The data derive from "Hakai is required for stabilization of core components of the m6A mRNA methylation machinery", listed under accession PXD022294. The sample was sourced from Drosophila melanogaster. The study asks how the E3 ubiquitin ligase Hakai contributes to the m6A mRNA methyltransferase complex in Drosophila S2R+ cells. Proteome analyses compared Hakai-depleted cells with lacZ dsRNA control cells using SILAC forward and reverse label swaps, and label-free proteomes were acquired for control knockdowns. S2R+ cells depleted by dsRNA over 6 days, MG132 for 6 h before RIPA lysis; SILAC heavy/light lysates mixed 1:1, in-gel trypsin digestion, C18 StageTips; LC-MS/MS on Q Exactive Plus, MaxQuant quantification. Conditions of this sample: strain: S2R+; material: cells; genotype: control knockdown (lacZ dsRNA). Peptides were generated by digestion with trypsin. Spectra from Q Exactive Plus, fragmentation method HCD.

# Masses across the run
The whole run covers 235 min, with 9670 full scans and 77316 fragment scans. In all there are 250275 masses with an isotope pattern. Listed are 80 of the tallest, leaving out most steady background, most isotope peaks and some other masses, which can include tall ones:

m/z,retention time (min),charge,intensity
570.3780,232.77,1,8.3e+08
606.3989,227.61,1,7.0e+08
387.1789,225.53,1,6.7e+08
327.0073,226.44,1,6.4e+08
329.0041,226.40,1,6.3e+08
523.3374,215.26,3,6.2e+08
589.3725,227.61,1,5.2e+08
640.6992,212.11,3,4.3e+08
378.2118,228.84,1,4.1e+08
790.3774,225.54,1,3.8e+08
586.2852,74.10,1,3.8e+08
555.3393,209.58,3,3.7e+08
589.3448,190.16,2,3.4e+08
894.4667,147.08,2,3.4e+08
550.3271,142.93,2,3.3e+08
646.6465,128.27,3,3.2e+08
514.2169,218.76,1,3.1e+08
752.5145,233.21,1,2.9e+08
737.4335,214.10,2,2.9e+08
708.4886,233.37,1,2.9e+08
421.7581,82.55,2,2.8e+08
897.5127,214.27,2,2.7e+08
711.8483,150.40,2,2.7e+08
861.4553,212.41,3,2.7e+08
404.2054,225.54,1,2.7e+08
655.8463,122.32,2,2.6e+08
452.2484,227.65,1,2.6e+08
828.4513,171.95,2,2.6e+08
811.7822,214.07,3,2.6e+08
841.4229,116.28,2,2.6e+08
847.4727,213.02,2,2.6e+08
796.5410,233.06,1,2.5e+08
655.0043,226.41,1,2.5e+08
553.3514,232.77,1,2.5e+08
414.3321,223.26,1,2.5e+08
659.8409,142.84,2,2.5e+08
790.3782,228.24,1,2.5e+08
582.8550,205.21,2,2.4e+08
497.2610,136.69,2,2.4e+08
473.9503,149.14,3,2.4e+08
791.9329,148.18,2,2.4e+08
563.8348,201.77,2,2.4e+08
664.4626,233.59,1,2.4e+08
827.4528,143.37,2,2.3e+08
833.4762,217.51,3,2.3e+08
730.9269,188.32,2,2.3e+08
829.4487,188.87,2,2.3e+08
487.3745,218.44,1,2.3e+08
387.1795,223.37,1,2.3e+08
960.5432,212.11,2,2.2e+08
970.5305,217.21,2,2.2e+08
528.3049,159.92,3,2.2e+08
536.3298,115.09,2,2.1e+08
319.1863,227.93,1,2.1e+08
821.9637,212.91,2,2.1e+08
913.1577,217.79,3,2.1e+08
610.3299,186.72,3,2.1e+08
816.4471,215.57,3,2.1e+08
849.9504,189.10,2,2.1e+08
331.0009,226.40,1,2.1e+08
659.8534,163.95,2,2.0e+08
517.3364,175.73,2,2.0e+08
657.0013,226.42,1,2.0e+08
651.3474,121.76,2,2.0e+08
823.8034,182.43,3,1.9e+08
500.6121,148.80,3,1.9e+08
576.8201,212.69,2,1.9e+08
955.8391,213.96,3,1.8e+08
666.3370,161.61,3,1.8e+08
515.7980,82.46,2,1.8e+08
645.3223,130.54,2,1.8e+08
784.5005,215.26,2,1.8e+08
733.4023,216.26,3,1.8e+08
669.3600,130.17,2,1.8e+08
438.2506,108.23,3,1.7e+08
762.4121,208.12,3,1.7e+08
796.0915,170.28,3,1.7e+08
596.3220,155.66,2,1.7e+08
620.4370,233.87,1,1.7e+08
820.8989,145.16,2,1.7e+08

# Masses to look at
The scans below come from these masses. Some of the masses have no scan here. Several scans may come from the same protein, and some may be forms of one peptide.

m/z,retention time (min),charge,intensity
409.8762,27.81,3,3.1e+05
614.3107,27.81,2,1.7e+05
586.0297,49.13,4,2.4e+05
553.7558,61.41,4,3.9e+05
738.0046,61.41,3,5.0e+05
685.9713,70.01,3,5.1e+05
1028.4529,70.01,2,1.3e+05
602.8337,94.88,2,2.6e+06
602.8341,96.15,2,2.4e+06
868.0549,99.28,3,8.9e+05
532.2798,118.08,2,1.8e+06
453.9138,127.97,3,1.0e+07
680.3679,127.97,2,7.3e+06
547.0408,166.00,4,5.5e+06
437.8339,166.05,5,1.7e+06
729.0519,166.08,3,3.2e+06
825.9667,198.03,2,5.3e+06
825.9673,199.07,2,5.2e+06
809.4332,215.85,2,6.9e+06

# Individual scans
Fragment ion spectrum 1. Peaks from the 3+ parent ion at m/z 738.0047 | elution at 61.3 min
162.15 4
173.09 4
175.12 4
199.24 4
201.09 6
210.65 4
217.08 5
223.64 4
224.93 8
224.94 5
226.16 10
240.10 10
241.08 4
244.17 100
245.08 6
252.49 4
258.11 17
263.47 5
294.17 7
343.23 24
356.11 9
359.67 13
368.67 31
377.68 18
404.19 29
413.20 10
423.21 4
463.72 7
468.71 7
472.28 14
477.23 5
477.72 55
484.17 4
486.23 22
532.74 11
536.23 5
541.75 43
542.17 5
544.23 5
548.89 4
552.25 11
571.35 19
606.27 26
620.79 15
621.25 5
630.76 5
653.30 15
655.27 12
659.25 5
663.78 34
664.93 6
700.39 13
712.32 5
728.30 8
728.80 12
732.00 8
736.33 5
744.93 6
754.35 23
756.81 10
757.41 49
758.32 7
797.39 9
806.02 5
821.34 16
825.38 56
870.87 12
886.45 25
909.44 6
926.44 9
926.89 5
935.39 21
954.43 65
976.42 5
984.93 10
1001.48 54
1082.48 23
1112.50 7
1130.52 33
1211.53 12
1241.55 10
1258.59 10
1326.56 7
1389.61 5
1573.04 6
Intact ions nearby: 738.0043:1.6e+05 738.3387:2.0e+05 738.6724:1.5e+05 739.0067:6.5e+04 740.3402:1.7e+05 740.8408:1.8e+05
Proposed sequence: RHEETTAEQEDEGEVEVPK
Chance of being right: 0.99
Not ruled out: none close
From: Nucleolar pre-ribosomal-associated protein 1 (Dmel\CG12499, Q9VD07)
Assignments:
mz,ion
244.17,y2
954.43,b8
825.38,b7
477.72,b8++
1001.48,y9
757.41,y7
541.75,b9++
663.78,b11++
1130.52,y10
368.67,b6-H2O++
404.19,b7-H2O++
606.27,b10++
886.45,y8
343.23,y3
754.35,b6
1082.48,b9
935.39,b16++
571.35,y5
377.68,b6++
258.11,internal-EQ
821.34,b14++
653.30,b5
620.79,y11-H2O++
472.28,y4
700.39,y6
728.80,b12++ iso1
655.27,b11-NH3++
870.87,b15++
1211.53,b10
552.25,b4
532.74,b9-H2O++
226.16,y2-H2O
756.81,b13++
240.10,internal-EQ-H2O
984.93,b17++
1258.59,y11
1241.55,y11-NH3
413.20,b7++
797.39,a7
926.44,a8
728.30,b12++
732.00,parent-H2O+++
294.17,b2
1326.56,b11
468.71,b8-H2O++
1112.50,y10-H2O
245.08,internal-ED
201.09,internal-AE
217.08,internal-ED-CO
736.33,b6-H2O
976.42,b17-NH3++
173.09,internal-TA
423.21,b3

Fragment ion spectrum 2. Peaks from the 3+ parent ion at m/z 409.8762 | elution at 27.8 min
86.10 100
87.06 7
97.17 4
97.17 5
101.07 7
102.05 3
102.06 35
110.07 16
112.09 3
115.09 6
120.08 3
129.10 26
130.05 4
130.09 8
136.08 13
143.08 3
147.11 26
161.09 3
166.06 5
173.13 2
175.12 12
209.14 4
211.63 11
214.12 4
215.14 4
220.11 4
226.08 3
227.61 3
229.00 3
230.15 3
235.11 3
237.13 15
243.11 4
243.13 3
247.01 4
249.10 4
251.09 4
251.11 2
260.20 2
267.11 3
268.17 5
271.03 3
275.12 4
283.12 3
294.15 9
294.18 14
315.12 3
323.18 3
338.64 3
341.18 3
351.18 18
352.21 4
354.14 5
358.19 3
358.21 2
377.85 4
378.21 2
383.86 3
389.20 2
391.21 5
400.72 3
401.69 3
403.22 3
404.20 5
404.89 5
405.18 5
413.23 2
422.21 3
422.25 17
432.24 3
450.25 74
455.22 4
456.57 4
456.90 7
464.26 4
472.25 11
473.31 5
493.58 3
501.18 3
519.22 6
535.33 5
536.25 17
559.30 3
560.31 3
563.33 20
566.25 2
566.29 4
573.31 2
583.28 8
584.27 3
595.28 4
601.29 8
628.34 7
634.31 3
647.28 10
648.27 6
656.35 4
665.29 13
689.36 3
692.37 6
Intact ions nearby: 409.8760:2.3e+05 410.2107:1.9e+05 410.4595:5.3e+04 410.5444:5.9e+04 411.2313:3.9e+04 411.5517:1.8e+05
Proposed sequence: VHGGVLENQM[Oxidation]K
Chance of being right: 0.99
Not ruled out: none close
From: Nucleolar pre-ribosomal-associated protein 1 (Dmel\CG12499, Q9VD07)
Assignments:
mz,ion
86.10,imm. L/I
450.25,b5
102.06,imm. E
129.10,y1-H2O
147.11,y1
563.33,b6
351.18,b4
422.25,a5
536.25,y4
110.07,imm. H
237.13,b2
665.29,y5
472.25,y4-CH4SO
647.28,y5-H2O
294.15,y2
130.09,y1-NH3
601.29,y5-CH4SO
101.07,imm. Q
87.06,imm. N
648.27,y5-NH3
692.37,b7
519.22,y4-NH3
404.20,y3-H2O
405.18,y3-NH3
535.33,a6
214.12,internal-GGV
215.14,internal-LE-CO
243.11,internal-NQ
209.14,a2
243.13,internal-LE
422.21,y3
323.18,a4
230.15,y2-CH4SO
432.24,b5-H2O
358.21,y3-CH4SO

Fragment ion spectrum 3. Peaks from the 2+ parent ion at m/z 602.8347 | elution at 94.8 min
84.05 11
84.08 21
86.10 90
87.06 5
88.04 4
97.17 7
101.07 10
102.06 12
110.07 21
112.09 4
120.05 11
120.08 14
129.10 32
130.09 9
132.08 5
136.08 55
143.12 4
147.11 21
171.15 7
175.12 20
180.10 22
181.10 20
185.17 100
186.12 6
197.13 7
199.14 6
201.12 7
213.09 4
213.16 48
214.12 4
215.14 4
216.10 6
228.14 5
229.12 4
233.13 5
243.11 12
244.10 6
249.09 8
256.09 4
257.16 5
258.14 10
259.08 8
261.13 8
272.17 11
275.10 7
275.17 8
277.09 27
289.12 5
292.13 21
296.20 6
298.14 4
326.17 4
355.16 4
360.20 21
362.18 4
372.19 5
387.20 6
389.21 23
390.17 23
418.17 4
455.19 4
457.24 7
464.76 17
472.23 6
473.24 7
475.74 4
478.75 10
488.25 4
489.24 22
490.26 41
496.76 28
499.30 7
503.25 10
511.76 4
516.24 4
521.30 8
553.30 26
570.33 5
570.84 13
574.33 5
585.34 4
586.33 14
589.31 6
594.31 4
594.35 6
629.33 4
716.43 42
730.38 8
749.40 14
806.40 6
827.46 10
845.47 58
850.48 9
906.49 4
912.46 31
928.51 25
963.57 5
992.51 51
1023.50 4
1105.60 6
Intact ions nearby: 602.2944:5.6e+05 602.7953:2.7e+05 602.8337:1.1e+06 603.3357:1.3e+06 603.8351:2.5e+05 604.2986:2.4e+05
Proposed sequence: VLM[Oxidation]EILTNQK
Chance of being right: 0.99
Not ruled out: none close
From: Nucleolar pre-ribosomal-associated protein 1 (Dmel\CG12499, Q9VD07)
Assignments:
mz,ion
185.17,a2
86.10,imm. L/I
845.47,y7
992.51,y8
213.16,b2
716.43,y6
490.26,y4
129.10,y1-H2O
496.76,y8++
277.09,internal-M[Oxidation]E
553.30,y9++
928.51,y8-CH4SO
390.17,internal-LM[Oxidation]E
389.21,y3
489.24,b4
360.20,b3
84.08,imm. K-NH3
147.11,y1
464.76,y8-CH4SO++
570.84,parent-CH4SO++
102.06,imm. E
243.11,internal-NQ
84.05,imm. E-H2O
503.25,internal-LM[Oxidation]EI
101.07,imm. Q
827.46,y7-H2O
258.14,y2-NH3
130.09,y1-NH3
259.08,internal-M[Oxidation]E-H2O
249.09,internal-M[Oxidation]E-CO
261.13,internal-LM[Oxidation]
275.17,y2
521.30,y9-CH4SO++
457.24,internal-LTNQ
473.24,y4-NH3
197.13,internal-LT-H2O
216.10,internal-TN
296.20,b3-CH4SO
1105.60,y9
372.19,y3-NH3
87.06,imm. N
257.16,y2-H2O
233.13,internal-LM[Oxidation]-CO
215.14,internal-LT
585.34,y5-H2O

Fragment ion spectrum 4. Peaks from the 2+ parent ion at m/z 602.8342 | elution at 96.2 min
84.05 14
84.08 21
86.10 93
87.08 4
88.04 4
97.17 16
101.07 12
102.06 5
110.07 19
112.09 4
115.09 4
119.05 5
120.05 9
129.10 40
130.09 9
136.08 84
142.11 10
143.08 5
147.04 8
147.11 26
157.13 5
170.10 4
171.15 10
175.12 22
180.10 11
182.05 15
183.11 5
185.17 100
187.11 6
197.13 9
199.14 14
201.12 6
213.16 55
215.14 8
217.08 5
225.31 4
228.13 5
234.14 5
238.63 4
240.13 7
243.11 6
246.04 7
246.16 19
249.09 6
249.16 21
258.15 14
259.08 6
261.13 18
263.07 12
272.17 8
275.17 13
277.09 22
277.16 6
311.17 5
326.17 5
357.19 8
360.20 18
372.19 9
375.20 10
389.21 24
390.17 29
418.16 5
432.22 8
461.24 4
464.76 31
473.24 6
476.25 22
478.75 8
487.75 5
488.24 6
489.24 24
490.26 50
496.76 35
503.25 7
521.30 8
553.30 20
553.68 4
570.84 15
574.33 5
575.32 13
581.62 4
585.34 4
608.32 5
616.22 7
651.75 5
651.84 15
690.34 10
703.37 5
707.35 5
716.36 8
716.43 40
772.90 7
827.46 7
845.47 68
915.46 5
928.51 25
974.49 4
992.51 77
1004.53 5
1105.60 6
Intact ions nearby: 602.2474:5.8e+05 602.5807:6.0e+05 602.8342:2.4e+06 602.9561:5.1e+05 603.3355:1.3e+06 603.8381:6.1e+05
The same precursor as scan 3. Shared peaks include scan 3's y3, y4, y6, y7, y8, y8++, y9 and y9++.
Proposed sequence: VLM[Oxidation]EILTNQK
Chance of being right: 0.99
Not ruled out: none close
From: Nucleolar pre-ribosomal-associated protein 1 (Dmel\CG12499, Q9VD07)
Assignments:
mz,ion
185.17,a2
86.10,imm. L/I
992.51,y8
845.47,y7
213.16,b2
490.26,y4
129.10,y1-H2O
716.43,y6
496.76,y8++
464.76,y8-CH4SO++
390.17,internal-LM[Oxidation]E
147.11,y1
928.51,y8-CH4SO
489.24,b4
389.21,y3
277.09,internal-M[Oxidation]E
84.08,imm. K-NH3
553.30,y9++
261.13,internal-LM[Oxidation]
360.20,b3
570.84,parent-CH4SO++
258.15,y2-NH3
84.05,imm. E-H2O
275.17,y2
101.07,imm. Q
197.13,internal-LT-H2O
372.19,y3-NH3
130.09,y1-NH3
521.30,y9-CH4SO++
215.14,internal-LT
503.25,internal-LM[Oxidation]EI
827.46,y7-H2O
1105.60,y9
249.09,internal-M[Oxidation]E-CO
243.11,internal-NQ
488.24,y8-NH3++
259.08,internal-M[Oxidation]E-H2O
473.24,y4-NH3
102.06,imm. E
487.75,y8-H2O++
974.49,y8-H2O
585.34,y5-H2O
461.24,a4

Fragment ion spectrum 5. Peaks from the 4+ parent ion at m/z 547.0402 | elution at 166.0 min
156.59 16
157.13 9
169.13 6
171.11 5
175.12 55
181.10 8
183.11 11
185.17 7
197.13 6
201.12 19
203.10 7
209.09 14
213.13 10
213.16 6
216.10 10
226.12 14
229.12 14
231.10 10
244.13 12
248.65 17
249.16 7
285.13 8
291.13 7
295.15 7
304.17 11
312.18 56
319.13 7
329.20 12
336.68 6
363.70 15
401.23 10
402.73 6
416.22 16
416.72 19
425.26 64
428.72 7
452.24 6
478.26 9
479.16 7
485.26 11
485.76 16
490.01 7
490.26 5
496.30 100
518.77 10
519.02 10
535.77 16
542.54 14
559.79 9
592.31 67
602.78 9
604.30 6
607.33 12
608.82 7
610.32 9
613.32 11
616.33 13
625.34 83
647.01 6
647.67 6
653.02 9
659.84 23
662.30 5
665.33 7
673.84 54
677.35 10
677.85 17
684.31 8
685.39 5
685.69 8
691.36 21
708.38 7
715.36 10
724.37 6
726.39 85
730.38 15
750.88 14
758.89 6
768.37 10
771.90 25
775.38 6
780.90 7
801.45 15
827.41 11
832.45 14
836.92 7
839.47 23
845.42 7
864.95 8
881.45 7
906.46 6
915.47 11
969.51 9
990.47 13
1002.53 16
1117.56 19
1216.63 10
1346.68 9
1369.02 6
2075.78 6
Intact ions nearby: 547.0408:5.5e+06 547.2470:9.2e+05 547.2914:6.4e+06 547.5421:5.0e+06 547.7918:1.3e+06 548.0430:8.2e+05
Proposed sequence: IDKTNLFHVDYLTEALHR
Chance of being right: 0.99
Not ruled out: none close
From: Nucleolar pre-ribosomal-associated protein 1 (Dmel\CG12499, Q9VD07)
Assignments:
mz,ion
496.30,y4
726.39,y6
625.34,y5
592.31,b10++
425.26,y3
312.18,y2
175.12,y1
673.84,b11++
771.90,b13-H2O++
839.47,y7
691.36,y17+++
1117.56,y9
201.12,a2
248.65,y4++
156.59,y2++
1002.53,y8
363.70,y6++
730.38,b12++
750.88,y12++
229.12,b2
542.54,parent-H2O++++
832.45,b7
607.33,y5-H2O
244.13,internal-DK
485.26,b8++
304.17,y5-H2O++
1216.63,y10
216.10,internal-TN
518.77,y17++++
677.35,y11++
231.10,internal-TE
213.13,y3++
519.02,y17++++ iso1
610.32,y15+++
969.51,b8
653.02,y16+++
1346.68,b11
285.13,internal-FH
490.01,y16++++
836.92,b14-NH3++
295.15,y2-NH3
608.82,y10++
845.42,b14++
203.10,internal-TE-CO
665.33,b11-NH3++
708.38,y6-H2O
780.90,b13++
906.46,y15-NH3++
685.39,b6
490.26,y16++++ iso1

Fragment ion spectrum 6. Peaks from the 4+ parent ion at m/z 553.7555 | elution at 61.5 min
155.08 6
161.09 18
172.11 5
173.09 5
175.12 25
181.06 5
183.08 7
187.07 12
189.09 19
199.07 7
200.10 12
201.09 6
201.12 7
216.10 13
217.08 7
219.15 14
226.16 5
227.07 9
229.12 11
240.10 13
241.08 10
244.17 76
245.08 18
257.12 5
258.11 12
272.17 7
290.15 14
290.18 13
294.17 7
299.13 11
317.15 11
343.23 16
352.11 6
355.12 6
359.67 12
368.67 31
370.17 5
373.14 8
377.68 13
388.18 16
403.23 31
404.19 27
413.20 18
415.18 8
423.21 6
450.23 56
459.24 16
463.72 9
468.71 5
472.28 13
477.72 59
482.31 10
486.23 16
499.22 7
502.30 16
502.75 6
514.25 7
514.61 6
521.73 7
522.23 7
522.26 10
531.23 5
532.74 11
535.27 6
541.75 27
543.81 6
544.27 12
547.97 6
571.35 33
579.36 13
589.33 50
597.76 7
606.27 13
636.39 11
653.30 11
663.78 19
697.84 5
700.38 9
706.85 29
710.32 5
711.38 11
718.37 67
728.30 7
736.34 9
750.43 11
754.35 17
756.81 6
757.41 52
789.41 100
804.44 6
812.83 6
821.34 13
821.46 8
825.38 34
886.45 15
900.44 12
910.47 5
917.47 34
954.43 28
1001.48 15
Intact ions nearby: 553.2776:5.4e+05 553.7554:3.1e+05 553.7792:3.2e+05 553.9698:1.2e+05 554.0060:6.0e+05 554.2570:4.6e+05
The same neutral mass as scan 1, at another charge and at about the same time. The peaks in common include scan 1's y2, y3, y4, y5, y6, y7, y8 and y9.
Proposed sequence: RHEETTAEQEDEGEVEVPK
Chance of being right: 0.99
Not ruled out: none close
From: Nucleolar pre-ribosomal-associated protein 1 (Dmel\CG12499, Q9VD07)
Assignments:
mz,ion
244.17,y2
477.72,b8++
757.41,y7
825.38,b7
571.35,y5
368.67,b6-H2O++
954.43,b8
404.19,b7-H2O++
541.75,b9++
663.78,b11++
413.20,b7++
754.35,b6
343.23,y3
886.45,y8
1001.48,y9
472.28,y4
377.68,b6++
606.27,b10++
821.34,b14++
532.74,b9-H2O++
653.30,b5
736.34,b6-H2O
700.38,y6
373.14,internal-QED
415.18,internal-EGEV
597.76,b10-NH3++
728.30,b12++
294.17,b2
756.81,b13++
812.83,b14-NH3++
355.12,internal-QED-H2O
423.21,b3
226.16,y2-H2O
468.71,b8-H2O++

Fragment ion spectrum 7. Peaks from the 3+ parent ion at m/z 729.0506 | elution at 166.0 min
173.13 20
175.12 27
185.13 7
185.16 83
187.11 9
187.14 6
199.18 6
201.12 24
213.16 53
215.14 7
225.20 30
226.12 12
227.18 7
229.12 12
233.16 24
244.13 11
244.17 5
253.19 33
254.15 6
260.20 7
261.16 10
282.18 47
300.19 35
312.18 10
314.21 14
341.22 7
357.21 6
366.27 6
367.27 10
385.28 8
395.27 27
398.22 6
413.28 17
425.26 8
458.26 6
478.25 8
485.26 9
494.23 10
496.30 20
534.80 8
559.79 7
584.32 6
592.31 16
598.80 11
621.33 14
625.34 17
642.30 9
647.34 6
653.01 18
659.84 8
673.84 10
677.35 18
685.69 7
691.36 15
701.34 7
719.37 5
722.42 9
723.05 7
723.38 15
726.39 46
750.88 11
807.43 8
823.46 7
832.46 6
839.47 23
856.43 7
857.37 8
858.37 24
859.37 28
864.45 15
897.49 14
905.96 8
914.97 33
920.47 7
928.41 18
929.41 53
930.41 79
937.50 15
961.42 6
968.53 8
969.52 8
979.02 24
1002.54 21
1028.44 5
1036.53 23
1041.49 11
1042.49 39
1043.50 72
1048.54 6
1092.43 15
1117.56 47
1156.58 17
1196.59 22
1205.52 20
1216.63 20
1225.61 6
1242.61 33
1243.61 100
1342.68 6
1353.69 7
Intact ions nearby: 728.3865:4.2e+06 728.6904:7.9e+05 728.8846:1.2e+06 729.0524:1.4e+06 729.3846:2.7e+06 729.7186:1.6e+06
Same neutral mass as scan 5, in a different charge state and at about the same time. Recurring here: that scan's y7, y8, y9, y10, y11++, y12++, y16+++ and y17+++.
Proposed sequence: IDKTNLFHVDYLTEALHR
Chance of being right: 0.99
Not ruled out: none close
From: Nucleolar pre-ribosomal-associated protein 1 (Dmel\CG12499, Q9VD07)
Assignments:
mz,ion
1117.56,y9
726.39,y6
914.97,y15++
175.12,y1
201.12,a2
979.02,y16++
839.47,y7
1036.53,y17++
1002.54,y8
1216.63,y10
496.30,y4
677.35,y11++
653.01,y16+++
625.34,y5
592.31,b10++
723.38,parent-NH3+++
864.45,y14++
691.36,y17+++
229.12,b2
750.88,y12++
673.84,b11++
312.18,y2
485.26,b8++
425.26,y3
534.80,b9++
807.43,y13++
969.52,b8
905.96,y15-H2O++
723.05,parent-H2O+++
1353.69,y11
832.46,b7
458.26,b4
357.21,b3
398.22,internal-LFH

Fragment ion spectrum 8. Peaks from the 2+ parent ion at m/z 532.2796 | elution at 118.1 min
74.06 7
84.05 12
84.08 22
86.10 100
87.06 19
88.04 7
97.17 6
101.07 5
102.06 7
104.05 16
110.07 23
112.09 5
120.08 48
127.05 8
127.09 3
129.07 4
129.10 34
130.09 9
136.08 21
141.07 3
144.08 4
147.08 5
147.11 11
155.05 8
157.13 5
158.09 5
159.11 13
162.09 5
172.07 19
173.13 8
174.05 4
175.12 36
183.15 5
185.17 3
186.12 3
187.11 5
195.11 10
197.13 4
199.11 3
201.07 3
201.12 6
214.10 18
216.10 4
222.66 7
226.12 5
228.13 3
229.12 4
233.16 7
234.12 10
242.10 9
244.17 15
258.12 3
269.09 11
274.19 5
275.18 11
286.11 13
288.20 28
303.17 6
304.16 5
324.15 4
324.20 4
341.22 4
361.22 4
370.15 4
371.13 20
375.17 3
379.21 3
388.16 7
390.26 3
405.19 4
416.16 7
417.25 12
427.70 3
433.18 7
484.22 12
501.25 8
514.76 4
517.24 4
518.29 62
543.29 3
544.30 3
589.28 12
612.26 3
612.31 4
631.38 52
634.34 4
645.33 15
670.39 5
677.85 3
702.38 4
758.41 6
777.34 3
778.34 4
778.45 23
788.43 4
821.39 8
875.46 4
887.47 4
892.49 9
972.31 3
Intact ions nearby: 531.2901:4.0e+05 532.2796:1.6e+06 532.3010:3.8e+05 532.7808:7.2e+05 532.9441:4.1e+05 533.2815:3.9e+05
Proposed sequence: GNNFITELR
Chance of being right: 0.99
Not ruled out: none close
From: Nucleolar pre-ribosomal-associated protein 1 (Dmel\CG12499, Q9VD07)
Assignments:
mz,ion
86.10,imm. L/I
518.29,y4
631.38,y5
120.08,imm. F
175.12,y1
288.20,y2
778.45,y6
87.06,imm. N
172.07,b2
286.11,b3
417.25,y3
84.05,imm. E-H2O
269.09,b3-NH3
892.49,y7
155.05,b2-NH3
74.06,imm. T
102.06,imm. E
416.16,b4-NH3
433.18,b4
112.09,imm. R-NH3
158.09,y1-NH3
405.19,a4
875.46,y7-NH3
144.08,a2
258.12,a3

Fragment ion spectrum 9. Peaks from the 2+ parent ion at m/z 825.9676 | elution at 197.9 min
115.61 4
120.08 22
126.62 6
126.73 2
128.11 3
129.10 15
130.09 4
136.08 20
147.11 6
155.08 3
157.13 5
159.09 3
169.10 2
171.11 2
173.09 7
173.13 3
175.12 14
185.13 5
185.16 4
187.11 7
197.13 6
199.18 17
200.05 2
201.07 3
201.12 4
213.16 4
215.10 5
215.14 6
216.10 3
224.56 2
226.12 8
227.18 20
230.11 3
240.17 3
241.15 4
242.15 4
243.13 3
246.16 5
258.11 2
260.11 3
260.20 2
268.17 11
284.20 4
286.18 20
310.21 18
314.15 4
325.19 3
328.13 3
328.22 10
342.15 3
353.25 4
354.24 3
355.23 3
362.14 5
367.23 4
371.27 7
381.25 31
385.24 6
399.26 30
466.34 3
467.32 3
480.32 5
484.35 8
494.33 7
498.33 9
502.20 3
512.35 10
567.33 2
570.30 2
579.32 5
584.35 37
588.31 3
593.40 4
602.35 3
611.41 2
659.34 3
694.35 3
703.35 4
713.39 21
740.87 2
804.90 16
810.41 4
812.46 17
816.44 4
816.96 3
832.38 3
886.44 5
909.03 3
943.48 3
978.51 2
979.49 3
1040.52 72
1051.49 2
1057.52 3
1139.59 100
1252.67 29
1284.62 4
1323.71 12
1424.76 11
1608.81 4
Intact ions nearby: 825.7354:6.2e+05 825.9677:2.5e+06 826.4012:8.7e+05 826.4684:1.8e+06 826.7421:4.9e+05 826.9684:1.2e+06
Proposed sequence: LLTAIVC[Nethylmaleimide]VEPQLAR
Chance of being right: 0.99
Not ruled out: none close
From: Nucleolar pre-ribosomal-associated protein 1 (Dmel\CG12499, Q9VD07)
Assignments:
mz,ion
1139.59,y9
1040.52,y8
584.35,y5
381.25,b4-H2O
399.26,b4
1252.67,y10
713.39,y6
286.18,internal-LTA
227.18,b2
310.21,b3-H2O
812.46,y7
199.18,a2
175.12,y1
1323.71,y11
1424.76,y12
268.17,internal-LTA-H2O
512.35,b5
328.22,b3
484.35,a5
226.12,internal-PQ
173.09,internal-TA
371.27,a4
494.33,b5-H2O
385.24,internal-TAIV
197.13,internal-LT-H2O
215.14,internal-LT
246.16,y2
157.13,internal-AI-CO
185.13,internal-AI
242.15,internal-QL
284.20,internal-AIV
593.40,b6-H2O
213.16,internal-IV
185.16,internal-IV-CO
155.08,internal-TA-H2O
816.96,parent-H2O++
328.13,internal-VC[Nethylmaleimide]
567.33,y5-NH3
570.30,y9++
611.41,b6

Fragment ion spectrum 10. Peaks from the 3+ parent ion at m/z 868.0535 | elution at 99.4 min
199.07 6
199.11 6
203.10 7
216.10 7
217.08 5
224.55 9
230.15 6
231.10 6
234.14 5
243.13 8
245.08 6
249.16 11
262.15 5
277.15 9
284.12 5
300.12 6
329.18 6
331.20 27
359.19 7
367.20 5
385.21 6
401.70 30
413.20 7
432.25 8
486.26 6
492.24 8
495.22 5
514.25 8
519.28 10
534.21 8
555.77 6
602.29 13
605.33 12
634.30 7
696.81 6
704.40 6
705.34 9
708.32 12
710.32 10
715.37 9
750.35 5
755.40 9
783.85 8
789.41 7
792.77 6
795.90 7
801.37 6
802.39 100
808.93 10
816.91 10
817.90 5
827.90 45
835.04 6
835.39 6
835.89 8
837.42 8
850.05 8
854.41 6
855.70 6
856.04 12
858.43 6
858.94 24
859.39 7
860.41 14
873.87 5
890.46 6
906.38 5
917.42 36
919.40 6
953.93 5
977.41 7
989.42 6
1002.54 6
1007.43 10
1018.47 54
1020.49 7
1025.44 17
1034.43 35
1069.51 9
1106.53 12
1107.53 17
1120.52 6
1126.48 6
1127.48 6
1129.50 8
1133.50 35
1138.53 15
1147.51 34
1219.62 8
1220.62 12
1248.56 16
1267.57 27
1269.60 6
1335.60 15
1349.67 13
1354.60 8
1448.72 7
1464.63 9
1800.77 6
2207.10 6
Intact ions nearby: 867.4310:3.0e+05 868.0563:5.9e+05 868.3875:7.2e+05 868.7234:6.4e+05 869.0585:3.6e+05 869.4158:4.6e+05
Proposed sequence: TKESFDESTLESTETDPADSTPSK
Chance of being right: 0.99
Not ruled out: none close
From: Nucleolar pre-ribosomal-associated protein 1 (Dmel\CG12499, Q9VD07)
Assignments:
mz,ion
802.39,y8
1018.47,y10
917.42,y9
1147.51,y11
401.70,y8++
331.20,y3
1267.57,b11
1025.44,b9
1248.56,y12
1138.53,b10
1335.60,y13
708.32,b6
519.28,y5
1007.43,b9-H2O
1464.63,y14
705.34,y7
1354.60,b12
243.13,internal-LE
492.24,internal-KESF
1129.50,y11-H2O
432.25,y4
783.85,b14-H2O++
203.10,internal-TE-CO
634.30,y6
359.19,b3
231.10,internal-TE
1127.48,b21-H2O++
1800.77,b16
230.15,b2
1120.52,b10-H2O
245.08,internal-DE
199.07,internal-ES-H2O
217.08,internal-ES
284.12,internal-DPA
906.38,b8-H2O
234.14,y2
Another precursor seems to contribute: TPSVELSETTANVEQK, charge 2, m/z 866.93; its peaks: b2 199.11, b4 385.21, b5 514.25, y7 789.41, y8 890.46, y10 1106.53, y11 1219.62

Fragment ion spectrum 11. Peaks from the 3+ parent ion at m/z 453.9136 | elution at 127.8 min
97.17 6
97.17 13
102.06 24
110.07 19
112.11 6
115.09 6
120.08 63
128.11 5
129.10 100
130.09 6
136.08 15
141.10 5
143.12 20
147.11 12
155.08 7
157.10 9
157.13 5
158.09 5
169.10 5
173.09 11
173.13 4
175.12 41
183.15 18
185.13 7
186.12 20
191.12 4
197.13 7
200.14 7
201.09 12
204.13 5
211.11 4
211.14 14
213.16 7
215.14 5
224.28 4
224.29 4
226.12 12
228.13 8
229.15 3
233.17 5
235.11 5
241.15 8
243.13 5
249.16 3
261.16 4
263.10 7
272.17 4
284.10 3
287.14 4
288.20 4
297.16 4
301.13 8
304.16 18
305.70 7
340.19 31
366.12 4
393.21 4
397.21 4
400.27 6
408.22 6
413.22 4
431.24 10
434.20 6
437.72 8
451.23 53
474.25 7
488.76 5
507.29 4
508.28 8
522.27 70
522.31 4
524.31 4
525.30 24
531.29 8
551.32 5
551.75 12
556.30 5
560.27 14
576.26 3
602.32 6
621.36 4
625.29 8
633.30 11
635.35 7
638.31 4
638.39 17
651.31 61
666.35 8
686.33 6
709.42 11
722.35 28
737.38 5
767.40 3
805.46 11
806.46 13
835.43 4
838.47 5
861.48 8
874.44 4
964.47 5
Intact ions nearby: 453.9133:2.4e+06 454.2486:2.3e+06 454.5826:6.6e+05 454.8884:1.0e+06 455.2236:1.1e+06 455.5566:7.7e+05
Proposed sequence: GKPLELAEAFER
Chance of being right: 0.95
Not ruled out: none close
From: Nucleolar pre-ribosomal-associated protein 1 (Dmel\CG12499, Q9VD07)
Assignments:
mz,ion
522.27,y4
120.08,imm. F
651.31,y5
451.23,y3
175.12,y1
340.19,internal-PLE
722.35,y6
102.06,imm. E
525.30,b5
186.12,b2
304.16,y2
183.15,internal-PL-CO
638.39,b6
211.14,internal-PL
201.09,internal-AE
226.12,y3++
633.30,y5-H2O
173.09,internal-AE-CO
709.42,b7
508.28,b5-NH3
185.13,internal-LA
434.20,y3-NH3
964.47,y8
157.13,internal-LA-CO
158.09,y1-NH3
838.47,b8
215.14,internal-LE-CO
169.10,b2-NH3
243.13,internal-LE
835.43,y7
524.31,internal-PLELA
621.36,b6-NH3
507.29,b5-H2O
287.14,y2-NH3

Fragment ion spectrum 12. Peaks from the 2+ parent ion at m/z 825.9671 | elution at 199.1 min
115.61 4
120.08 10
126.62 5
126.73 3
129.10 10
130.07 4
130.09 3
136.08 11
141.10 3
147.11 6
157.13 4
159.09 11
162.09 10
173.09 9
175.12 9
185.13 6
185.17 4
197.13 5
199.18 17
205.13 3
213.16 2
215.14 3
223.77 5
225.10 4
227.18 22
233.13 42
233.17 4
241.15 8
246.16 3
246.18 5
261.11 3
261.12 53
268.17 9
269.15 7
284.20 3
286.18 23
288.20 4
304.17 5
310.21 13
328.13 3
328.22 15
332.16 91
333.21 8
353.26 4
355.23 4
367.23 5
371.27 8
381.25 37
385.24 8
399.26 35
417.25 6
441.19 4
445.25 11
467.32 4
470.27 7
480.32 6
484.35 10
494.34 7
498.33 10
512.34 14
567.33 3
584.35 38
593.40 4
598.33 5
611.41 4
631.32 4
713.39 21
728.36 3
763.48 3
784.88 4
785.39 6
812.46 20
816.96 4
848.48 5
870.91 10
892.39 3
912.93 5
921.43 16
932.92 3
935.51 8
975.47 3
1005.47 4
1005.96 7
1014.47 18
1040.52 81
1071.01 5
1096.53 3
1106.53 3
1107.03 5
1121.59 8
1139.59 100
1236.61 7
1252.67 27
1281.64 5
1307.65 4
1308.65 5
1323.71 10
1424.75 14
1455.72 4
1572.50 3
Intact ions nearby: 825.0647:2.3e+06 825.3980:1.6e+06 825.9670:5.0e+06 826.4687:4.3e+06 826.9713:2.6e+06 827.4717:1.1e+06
The same precursor as scan 9. The peaks in common include that scan's y5, y6, y7, y8, y9, y10, y11 and y12.
Proposed sequence: LLTAIVC[Nethylmaleimide]VEPQLAR
Chance of being right: 0.99
Not ruled out: none close
From: Nucleolar pre-ribosomal-associated protein 1 (Dmel\CG12499, Q9VD07)
Assignments:
mz,ion
1139.59,y9
1040.52,y8
584.35,y5
381.25,b4-H2O
399.26,b4
1252.67,y10
286.18,internal-LTA
227.18,b2
713.39,y6
812.46,y7
199.18,a2
328.22,b3
1424.75,y12
512.34,b5
310.21,b3-H2O
484.35,a5
1323.71,y11
173.09,internal-TA
268.17,internal-LTA-H2O
175.12,y1
385.24,internal-TAIV
371.27,a4
494.34,b5-H2O
470.27,y4-NH3
185.13,internal-AI
197.13,internal-LT-H2O
593.40,b6-H2O
157.13,internal-AI-CO
611.41,b6
185.17,internal-IV-CO
816.96,parent-H2O++
328.13,internal-VC[Nethylmaleimide]
246.16,y2
284.20,internal-AIV
567.33,y5-NH3
215.14,internal-LT
213.16,internal-IV

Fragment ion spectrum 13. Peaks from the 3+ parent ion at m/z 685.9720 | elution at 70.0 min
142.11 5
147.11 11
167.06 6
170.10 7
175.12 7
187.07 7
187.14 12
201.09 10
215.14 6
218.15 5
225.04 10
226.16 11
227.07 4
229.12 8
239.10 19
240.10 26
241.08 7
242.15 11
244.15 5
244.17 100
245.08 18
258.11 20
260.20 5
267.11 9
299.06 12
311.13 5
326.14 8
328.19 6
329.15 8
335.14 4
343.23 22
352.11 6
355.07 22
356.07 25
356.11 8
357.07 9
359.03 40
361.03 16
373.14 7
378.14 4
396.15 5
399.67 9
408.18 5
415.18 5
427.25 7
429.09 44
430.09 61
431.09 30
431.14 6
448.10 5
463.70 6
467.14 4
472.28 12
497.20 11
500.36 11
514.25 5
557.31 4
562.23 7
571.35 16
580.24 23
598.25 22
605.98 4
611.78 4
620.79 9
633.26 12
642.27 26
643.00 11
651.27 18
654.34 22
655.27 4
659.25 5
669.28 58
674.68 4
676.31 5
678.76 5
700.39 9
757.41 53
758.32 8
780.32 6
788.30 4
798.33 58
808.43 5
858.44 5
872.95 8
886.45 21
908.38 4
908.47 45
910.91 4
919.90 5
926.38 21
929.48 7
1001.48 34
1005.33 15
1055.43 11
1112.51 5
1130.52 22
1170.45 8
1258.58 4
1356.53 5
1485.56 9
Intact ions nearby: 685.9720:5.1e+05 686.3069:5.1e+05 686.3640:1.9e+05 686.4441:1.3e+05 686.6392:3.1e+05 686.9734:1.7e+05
Relative to scan 1, this peptide measures about 156.10 Da lighter. The peaks in common include scan 1's y4, y5, y6, y7, y8, y9, y10 and y11. Shifted by that mass: scan 1's b3 to 267.11 (b2 here), b4 to 396.15 (b3 here), b5 to 497.20 (b4 here), b6 to 598.25 (b5 here), b7 to 669.28 (b6 here).
Proposed sequence: HEETTAEQEDEGEVEVPK
Chance of being right: 0.99
Not ruled out: none close
From: Nucleolar pre-ribosomal-associated protein 1 (Dmel\CG12499, Q9VD07)
Assignments:
mz,ion
244.17,y2
798.33,b7
669.28,b6
757.41,y7
1001.48,y9
240.10,b4-H2O++
580.24,b5-H2O
1130.52,y10
598.25,b5
343.23,y3
926.38,b8
886.45,y8
258.11,internal-EQ
651.27,b6-H2O
245.08,internal-ED
571.35,y5
472.28,y4
1055.43,b9
226.16,y2-H2O
147.11,y1
497.20,b4
201.09,internal-AE
267.11,b2
620.79,y11-H2O++
700.39,y6
399.67,b7++
1485.56,b13
1170.45,b10
326.14,b6-H2O++
329.15,internal-AEQ
229.12,internal-EV
187.07,internal-EG
373.14,internal-QED
431.14,internal-EDEG
328.19,internal-VEV
780.32,b7-H2O
463.70,b8++
311.13,internal-AEQ-H2O
1356.53,b12
415.18,internal-EGEV
678.76,b12++
1112.51,y10-H2O
396.15,b3
378.14,b3-H2O
335.14,b6++
227.07,internal-ED-H2O
1258.58,y11

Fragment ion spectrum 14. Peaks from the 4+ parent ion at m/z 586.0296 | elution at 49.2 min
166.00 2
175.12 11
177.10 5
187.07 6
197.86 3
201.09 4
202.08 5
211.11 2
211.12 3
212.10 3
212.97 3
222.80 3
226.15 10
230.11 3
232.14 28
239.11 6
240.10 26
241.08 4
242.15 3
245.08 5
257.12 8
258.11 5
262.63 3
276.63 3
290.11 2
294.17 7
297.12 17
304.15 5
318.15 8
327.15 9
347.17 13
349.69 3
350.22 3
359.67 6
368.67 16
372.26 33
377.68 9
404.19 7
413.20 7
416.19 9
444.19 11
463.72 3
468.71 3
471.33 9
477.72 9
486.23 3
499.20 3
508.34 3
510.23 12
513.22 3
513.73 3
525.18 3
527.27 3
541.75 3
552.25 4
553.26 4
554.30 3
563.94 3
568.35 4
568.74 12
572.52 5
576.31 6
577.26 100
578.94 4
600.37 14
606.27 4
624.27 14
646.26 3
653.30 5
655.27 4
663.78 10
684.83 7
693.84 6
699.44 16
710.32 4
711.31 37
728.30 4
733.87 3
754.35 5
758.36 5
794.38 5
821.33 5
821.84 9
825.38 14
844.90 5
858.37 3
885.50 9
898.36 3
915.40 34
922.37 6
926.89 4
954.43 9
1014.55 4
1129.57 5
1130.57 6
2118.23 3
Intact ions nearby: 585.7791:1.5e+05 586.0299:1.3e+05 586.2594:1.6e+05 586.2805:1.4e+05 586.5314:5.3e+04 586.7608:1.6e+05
Proposed sequence: RHEETTAEQEDEGEVEVPKK isolated at M+1
Chance of being right: 0.99
Not ruled out: none close
From: Nucleolar pre-ribosomal-associated protein 1 (Dmel\CG12499, Q9VD07)
Assignments:
mz,ion
372.26,y3
368.67,b6-H2O++
699.44,y6
825.38,b7
600.37,y5
663.78,b11++
377.68,b6++
471.33,y4
477.72,b8++
885.50,y8
821.84,b14++ iso1
327.15,b5++
954.43,b8
318.15,b5-H2O++
404.19,b7-H2O++
413.20,b7++
684.83,y12-H2O++
294.17,b2
1130.57,y10 iso1
693.84,y12++
758.36,y13++
1129.57,y10
754.35,b6
821.33,b14++
653.30,b5
553.26,b4 iso1
728.30,b12++
606.27,b10++
552.25,b4
1014.55,y9
655.27,b11-NH3++
276.63,b4++
350.22,y6++
468.71,b8-H2O++
541.75,b9++

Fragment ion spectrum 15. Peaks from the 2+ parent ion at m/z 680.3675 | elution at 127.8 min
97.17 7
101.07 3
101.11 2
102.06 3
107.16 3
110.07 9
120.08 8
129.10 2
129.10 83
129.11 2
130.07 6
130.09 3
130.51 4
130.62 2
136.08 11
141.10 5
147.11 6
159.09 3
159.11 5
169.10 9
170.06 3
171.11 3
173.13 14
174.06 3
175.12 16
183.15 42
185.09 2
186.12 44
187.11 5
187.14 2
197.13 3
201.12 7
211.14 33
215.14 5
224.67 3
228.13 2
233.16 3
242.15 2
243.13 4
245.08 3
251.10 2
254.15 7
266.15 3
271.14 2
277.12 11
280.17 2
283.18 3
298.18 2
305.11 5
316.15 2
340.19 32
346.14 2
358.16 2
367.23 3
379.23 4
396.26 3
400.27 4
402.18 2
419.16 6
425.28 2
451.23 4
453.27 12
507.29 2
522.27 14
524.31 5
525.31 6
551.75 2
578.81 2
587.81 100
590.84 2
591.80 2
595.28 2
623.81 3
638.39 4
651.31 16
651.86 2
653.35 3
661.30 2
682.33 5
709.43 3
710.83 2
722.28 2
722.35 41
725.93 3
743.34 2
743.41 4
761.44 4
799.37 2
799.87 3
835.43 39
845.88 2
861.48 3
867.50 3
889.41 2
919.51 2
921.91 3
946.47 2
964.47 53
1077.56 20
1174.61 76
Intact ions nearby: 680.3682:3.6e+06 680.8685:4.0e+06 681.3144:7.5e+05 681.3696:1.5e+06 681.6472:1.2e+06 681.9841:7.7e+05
Same neutral mass as scan 11, in a different charge state and at about the same time. The peaks in common include scan 11's b7, y1, y3, y4, y5, y6, y7 and y8.
Proposed sequence: GKPLELAEAFER
Chance of being right: 0.99
Not ruled out: none close
From: Nucleolar pre-ribosomal-associated protein 1 (Dmel\CG12499, Q9VD07)
Assignments:
mz,ion
587.81,y10++
1174.61,y10
964.47,y8
186.12,b2
183.15,internal-PL-CO
722.35,y6
835.43,y7
211.14,internal-PL
340.19,internal-PLE
1077.56,y9
651.31,y5
175.12,y1
522.27,y4
453.27,internal-PLEL
277.12,internal-FE
169.10,b2-NH3
120.08,imm. F
525.31,b5
215.14,internal-LE-CO
524.31,internal-PLELA
451.23,y3
638.39,b6
243.13,internal-LE
379.23,b4-NH3
102.06,imm. E
396.26,b4
266.15,b3-NH3
283.18,b3
653.35,internal-PLELAE
709.43,b7
946.47,y8-H2O
651.86,y11++
101.11,imm. K
578.81,y10-H2O++
507.29,b5-H2O

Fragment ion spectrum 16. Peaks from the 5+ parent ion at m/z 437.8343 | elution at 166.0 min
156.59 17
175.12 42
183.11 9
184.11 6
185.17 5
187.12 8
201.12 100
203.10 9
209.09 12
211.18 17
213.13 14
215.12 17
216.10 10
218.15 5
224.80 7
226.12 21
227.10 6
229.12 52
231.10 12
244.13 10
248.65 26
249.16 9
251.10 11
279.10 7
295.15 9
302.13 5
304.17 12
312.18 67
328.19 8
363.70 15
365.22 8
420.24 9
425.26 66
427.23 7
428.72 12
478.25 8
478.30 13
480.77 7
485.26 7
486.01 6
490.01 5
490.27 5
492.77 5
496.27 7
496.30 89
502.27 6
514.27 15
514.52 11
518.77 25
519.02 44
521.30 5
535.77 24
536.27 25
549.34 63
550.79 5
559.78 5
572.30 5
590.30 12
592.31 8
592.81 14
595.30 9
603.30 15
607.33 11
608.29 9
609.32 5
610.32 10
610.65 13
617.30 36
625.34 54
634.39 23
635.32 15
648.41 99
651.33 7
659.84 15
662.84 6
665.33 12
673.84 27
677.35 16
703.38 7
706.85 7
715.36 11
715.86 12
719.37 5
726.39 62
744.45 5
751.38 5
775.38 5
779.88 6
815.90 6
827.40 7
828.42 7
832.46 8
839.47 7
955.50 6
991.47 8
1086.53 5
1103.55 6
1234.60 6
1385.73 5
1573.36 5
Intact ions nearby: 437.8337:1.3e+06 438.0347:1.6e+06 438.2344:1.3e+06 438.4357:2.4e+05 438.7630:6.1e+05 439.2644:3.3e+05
Same neutral mass as scan 5, in a different charge state and at about the same time. Recurring here: scan 5's y4, y4++, y5, y6, y6++, y7, y11++ and y15+++.
Proposed sequence: IDKTNLFHVDYLTEALHR
Chance of being right: 0.99
Not ruled out: none close
From: Nucleolar pre-ribosomal-associated protein 1 (Dmel\CG12499, Q9VD07)
Assignments:
mz,ion
201.12,a2
496.30,y4
312.18,y2
425.26,y3
726.39,y6
625.34,y5
229.12,b2
175.12,y1
673.84,b11++
248.65,y4++
156.59,y2++
677.35,y11++
363.70,y6++
213.13,y3++
610.65,y15+++ iso1
304.17,y5-H2O++
231.10,internal-TE
665.33,b11-NH3++
607.33,y5-H2O
251.10,internal-DY-CO
610.32,y15+++
216.10,internal-TN
244.13,internal-DK
203.10,internal-TE-CO
420.24,y7++
295.15,y2-NH3
832.46,b7
592.31,b10++
485.26,b8++
279.10,internal-DY
839.47,y7
572.30,b5
492.77,y8-H2O++
302.13,internal-TEA

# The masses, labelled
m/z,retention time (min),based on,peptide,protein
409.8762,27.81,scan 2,VHGGVLENQM[Oxidation]K,Nucleolar pre-ribosomal-associated protein 1 (Q9VD07)
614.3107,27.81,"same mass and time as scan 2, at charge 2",VHGGVLENQM[Oxidation]K,Nucleolar pre-ribosomal-associated protein 1 (Q9VD07)
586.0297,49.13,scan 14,RHEETTAEQEDEGEVEVPKK isolated at M+1,Nucleolar pre-ribosomal-associated protein 1 (Q9VD07)
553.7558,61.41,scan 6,RHEETTAEQEDEGEVEVPK,Nucleolar pre-ribosomal-associated protein 1 (Q9VD07)
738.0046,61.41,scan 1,RHEETTAEQEDEGEVEVPK,Nucleolar pre-ribosomal-associated protein 1 (Q9VD07)
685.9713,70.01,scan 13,HEETTAEQEDEGEVEVPK,Nucleolar pre-ribosomal-associated protein 1 (Q9VD07)
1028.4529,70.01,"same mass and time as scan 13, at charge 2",HEETTAEQEDEGEVEVPK,Nucleolar pre-ribosomal-associated protein 1 (Q9VD07)
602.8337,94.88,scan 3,VLM[Oxidation]EILTNQK,Nucleolar pre-ribosomal-associated protein 1 (Q9VD07)
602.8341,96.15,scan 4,VLM[Oxidation]EILTNQK,Nucleolar pre-ribosomal-associated protein 1 (Q9VD07)
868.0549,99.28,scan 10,TKESFDESTLESTETDPADSTPSK,Nucleolar pre-ribosomal-associated protein 1 (Q9VD07)
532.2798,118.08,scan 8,GNNFITELR,Nucleolar pre-ribosomal-associated protein 1 (Q9VD07)
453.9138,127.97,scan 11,GKPLELAEAFER,Nucleolar pre-ribosomal-associated protein 1 (Q9VD07)
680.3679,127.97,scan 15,GKPLELAEAFER,Nucleolar pre-ribosomal-associated protein 1 (Q9VD07)
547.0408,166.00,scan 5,IDKTNLFHVDYLTEALHR,Nucleolar pre-ribosomal-associated protein 1 (Q9VD07)
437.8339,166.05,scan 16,IDKTNLFHVDYLTEALHR,Nucleolar pre-ribosomal-associated protein 1 (Q9VD07)
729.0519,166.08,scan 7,IDKTNLFHVDYLTEALHR,Nucleolar pre-ribosomal-associated protein 1 (Q9VD07)
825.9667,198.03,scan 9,LLTAIVC[Nethylmaleimide]VEPQLAR,Nucleolar pre-ribosomal-associated protein 1 (Q9VD07)
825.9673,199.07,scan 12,LLTAIVC[Nethylmaleimide]VEPQLAR,Nucleolar pre-ribosomal-associated protein 1 (Q9VD07)
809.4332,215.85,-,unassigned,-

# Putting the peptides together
- Scans 1, 2, 3, 4, 5, 6, 7, 8, 9, 10, 11, 12, 13, 14, 15 and 16: 10 peptides of Nucleolar pre-ribosomal-associated protein 1 (Dmel\CG12499, Q9VD07). These scans cover residues 11-30, 47-70, 126-134, 156-195, 211-221 and 234-247 of its 2059 residues.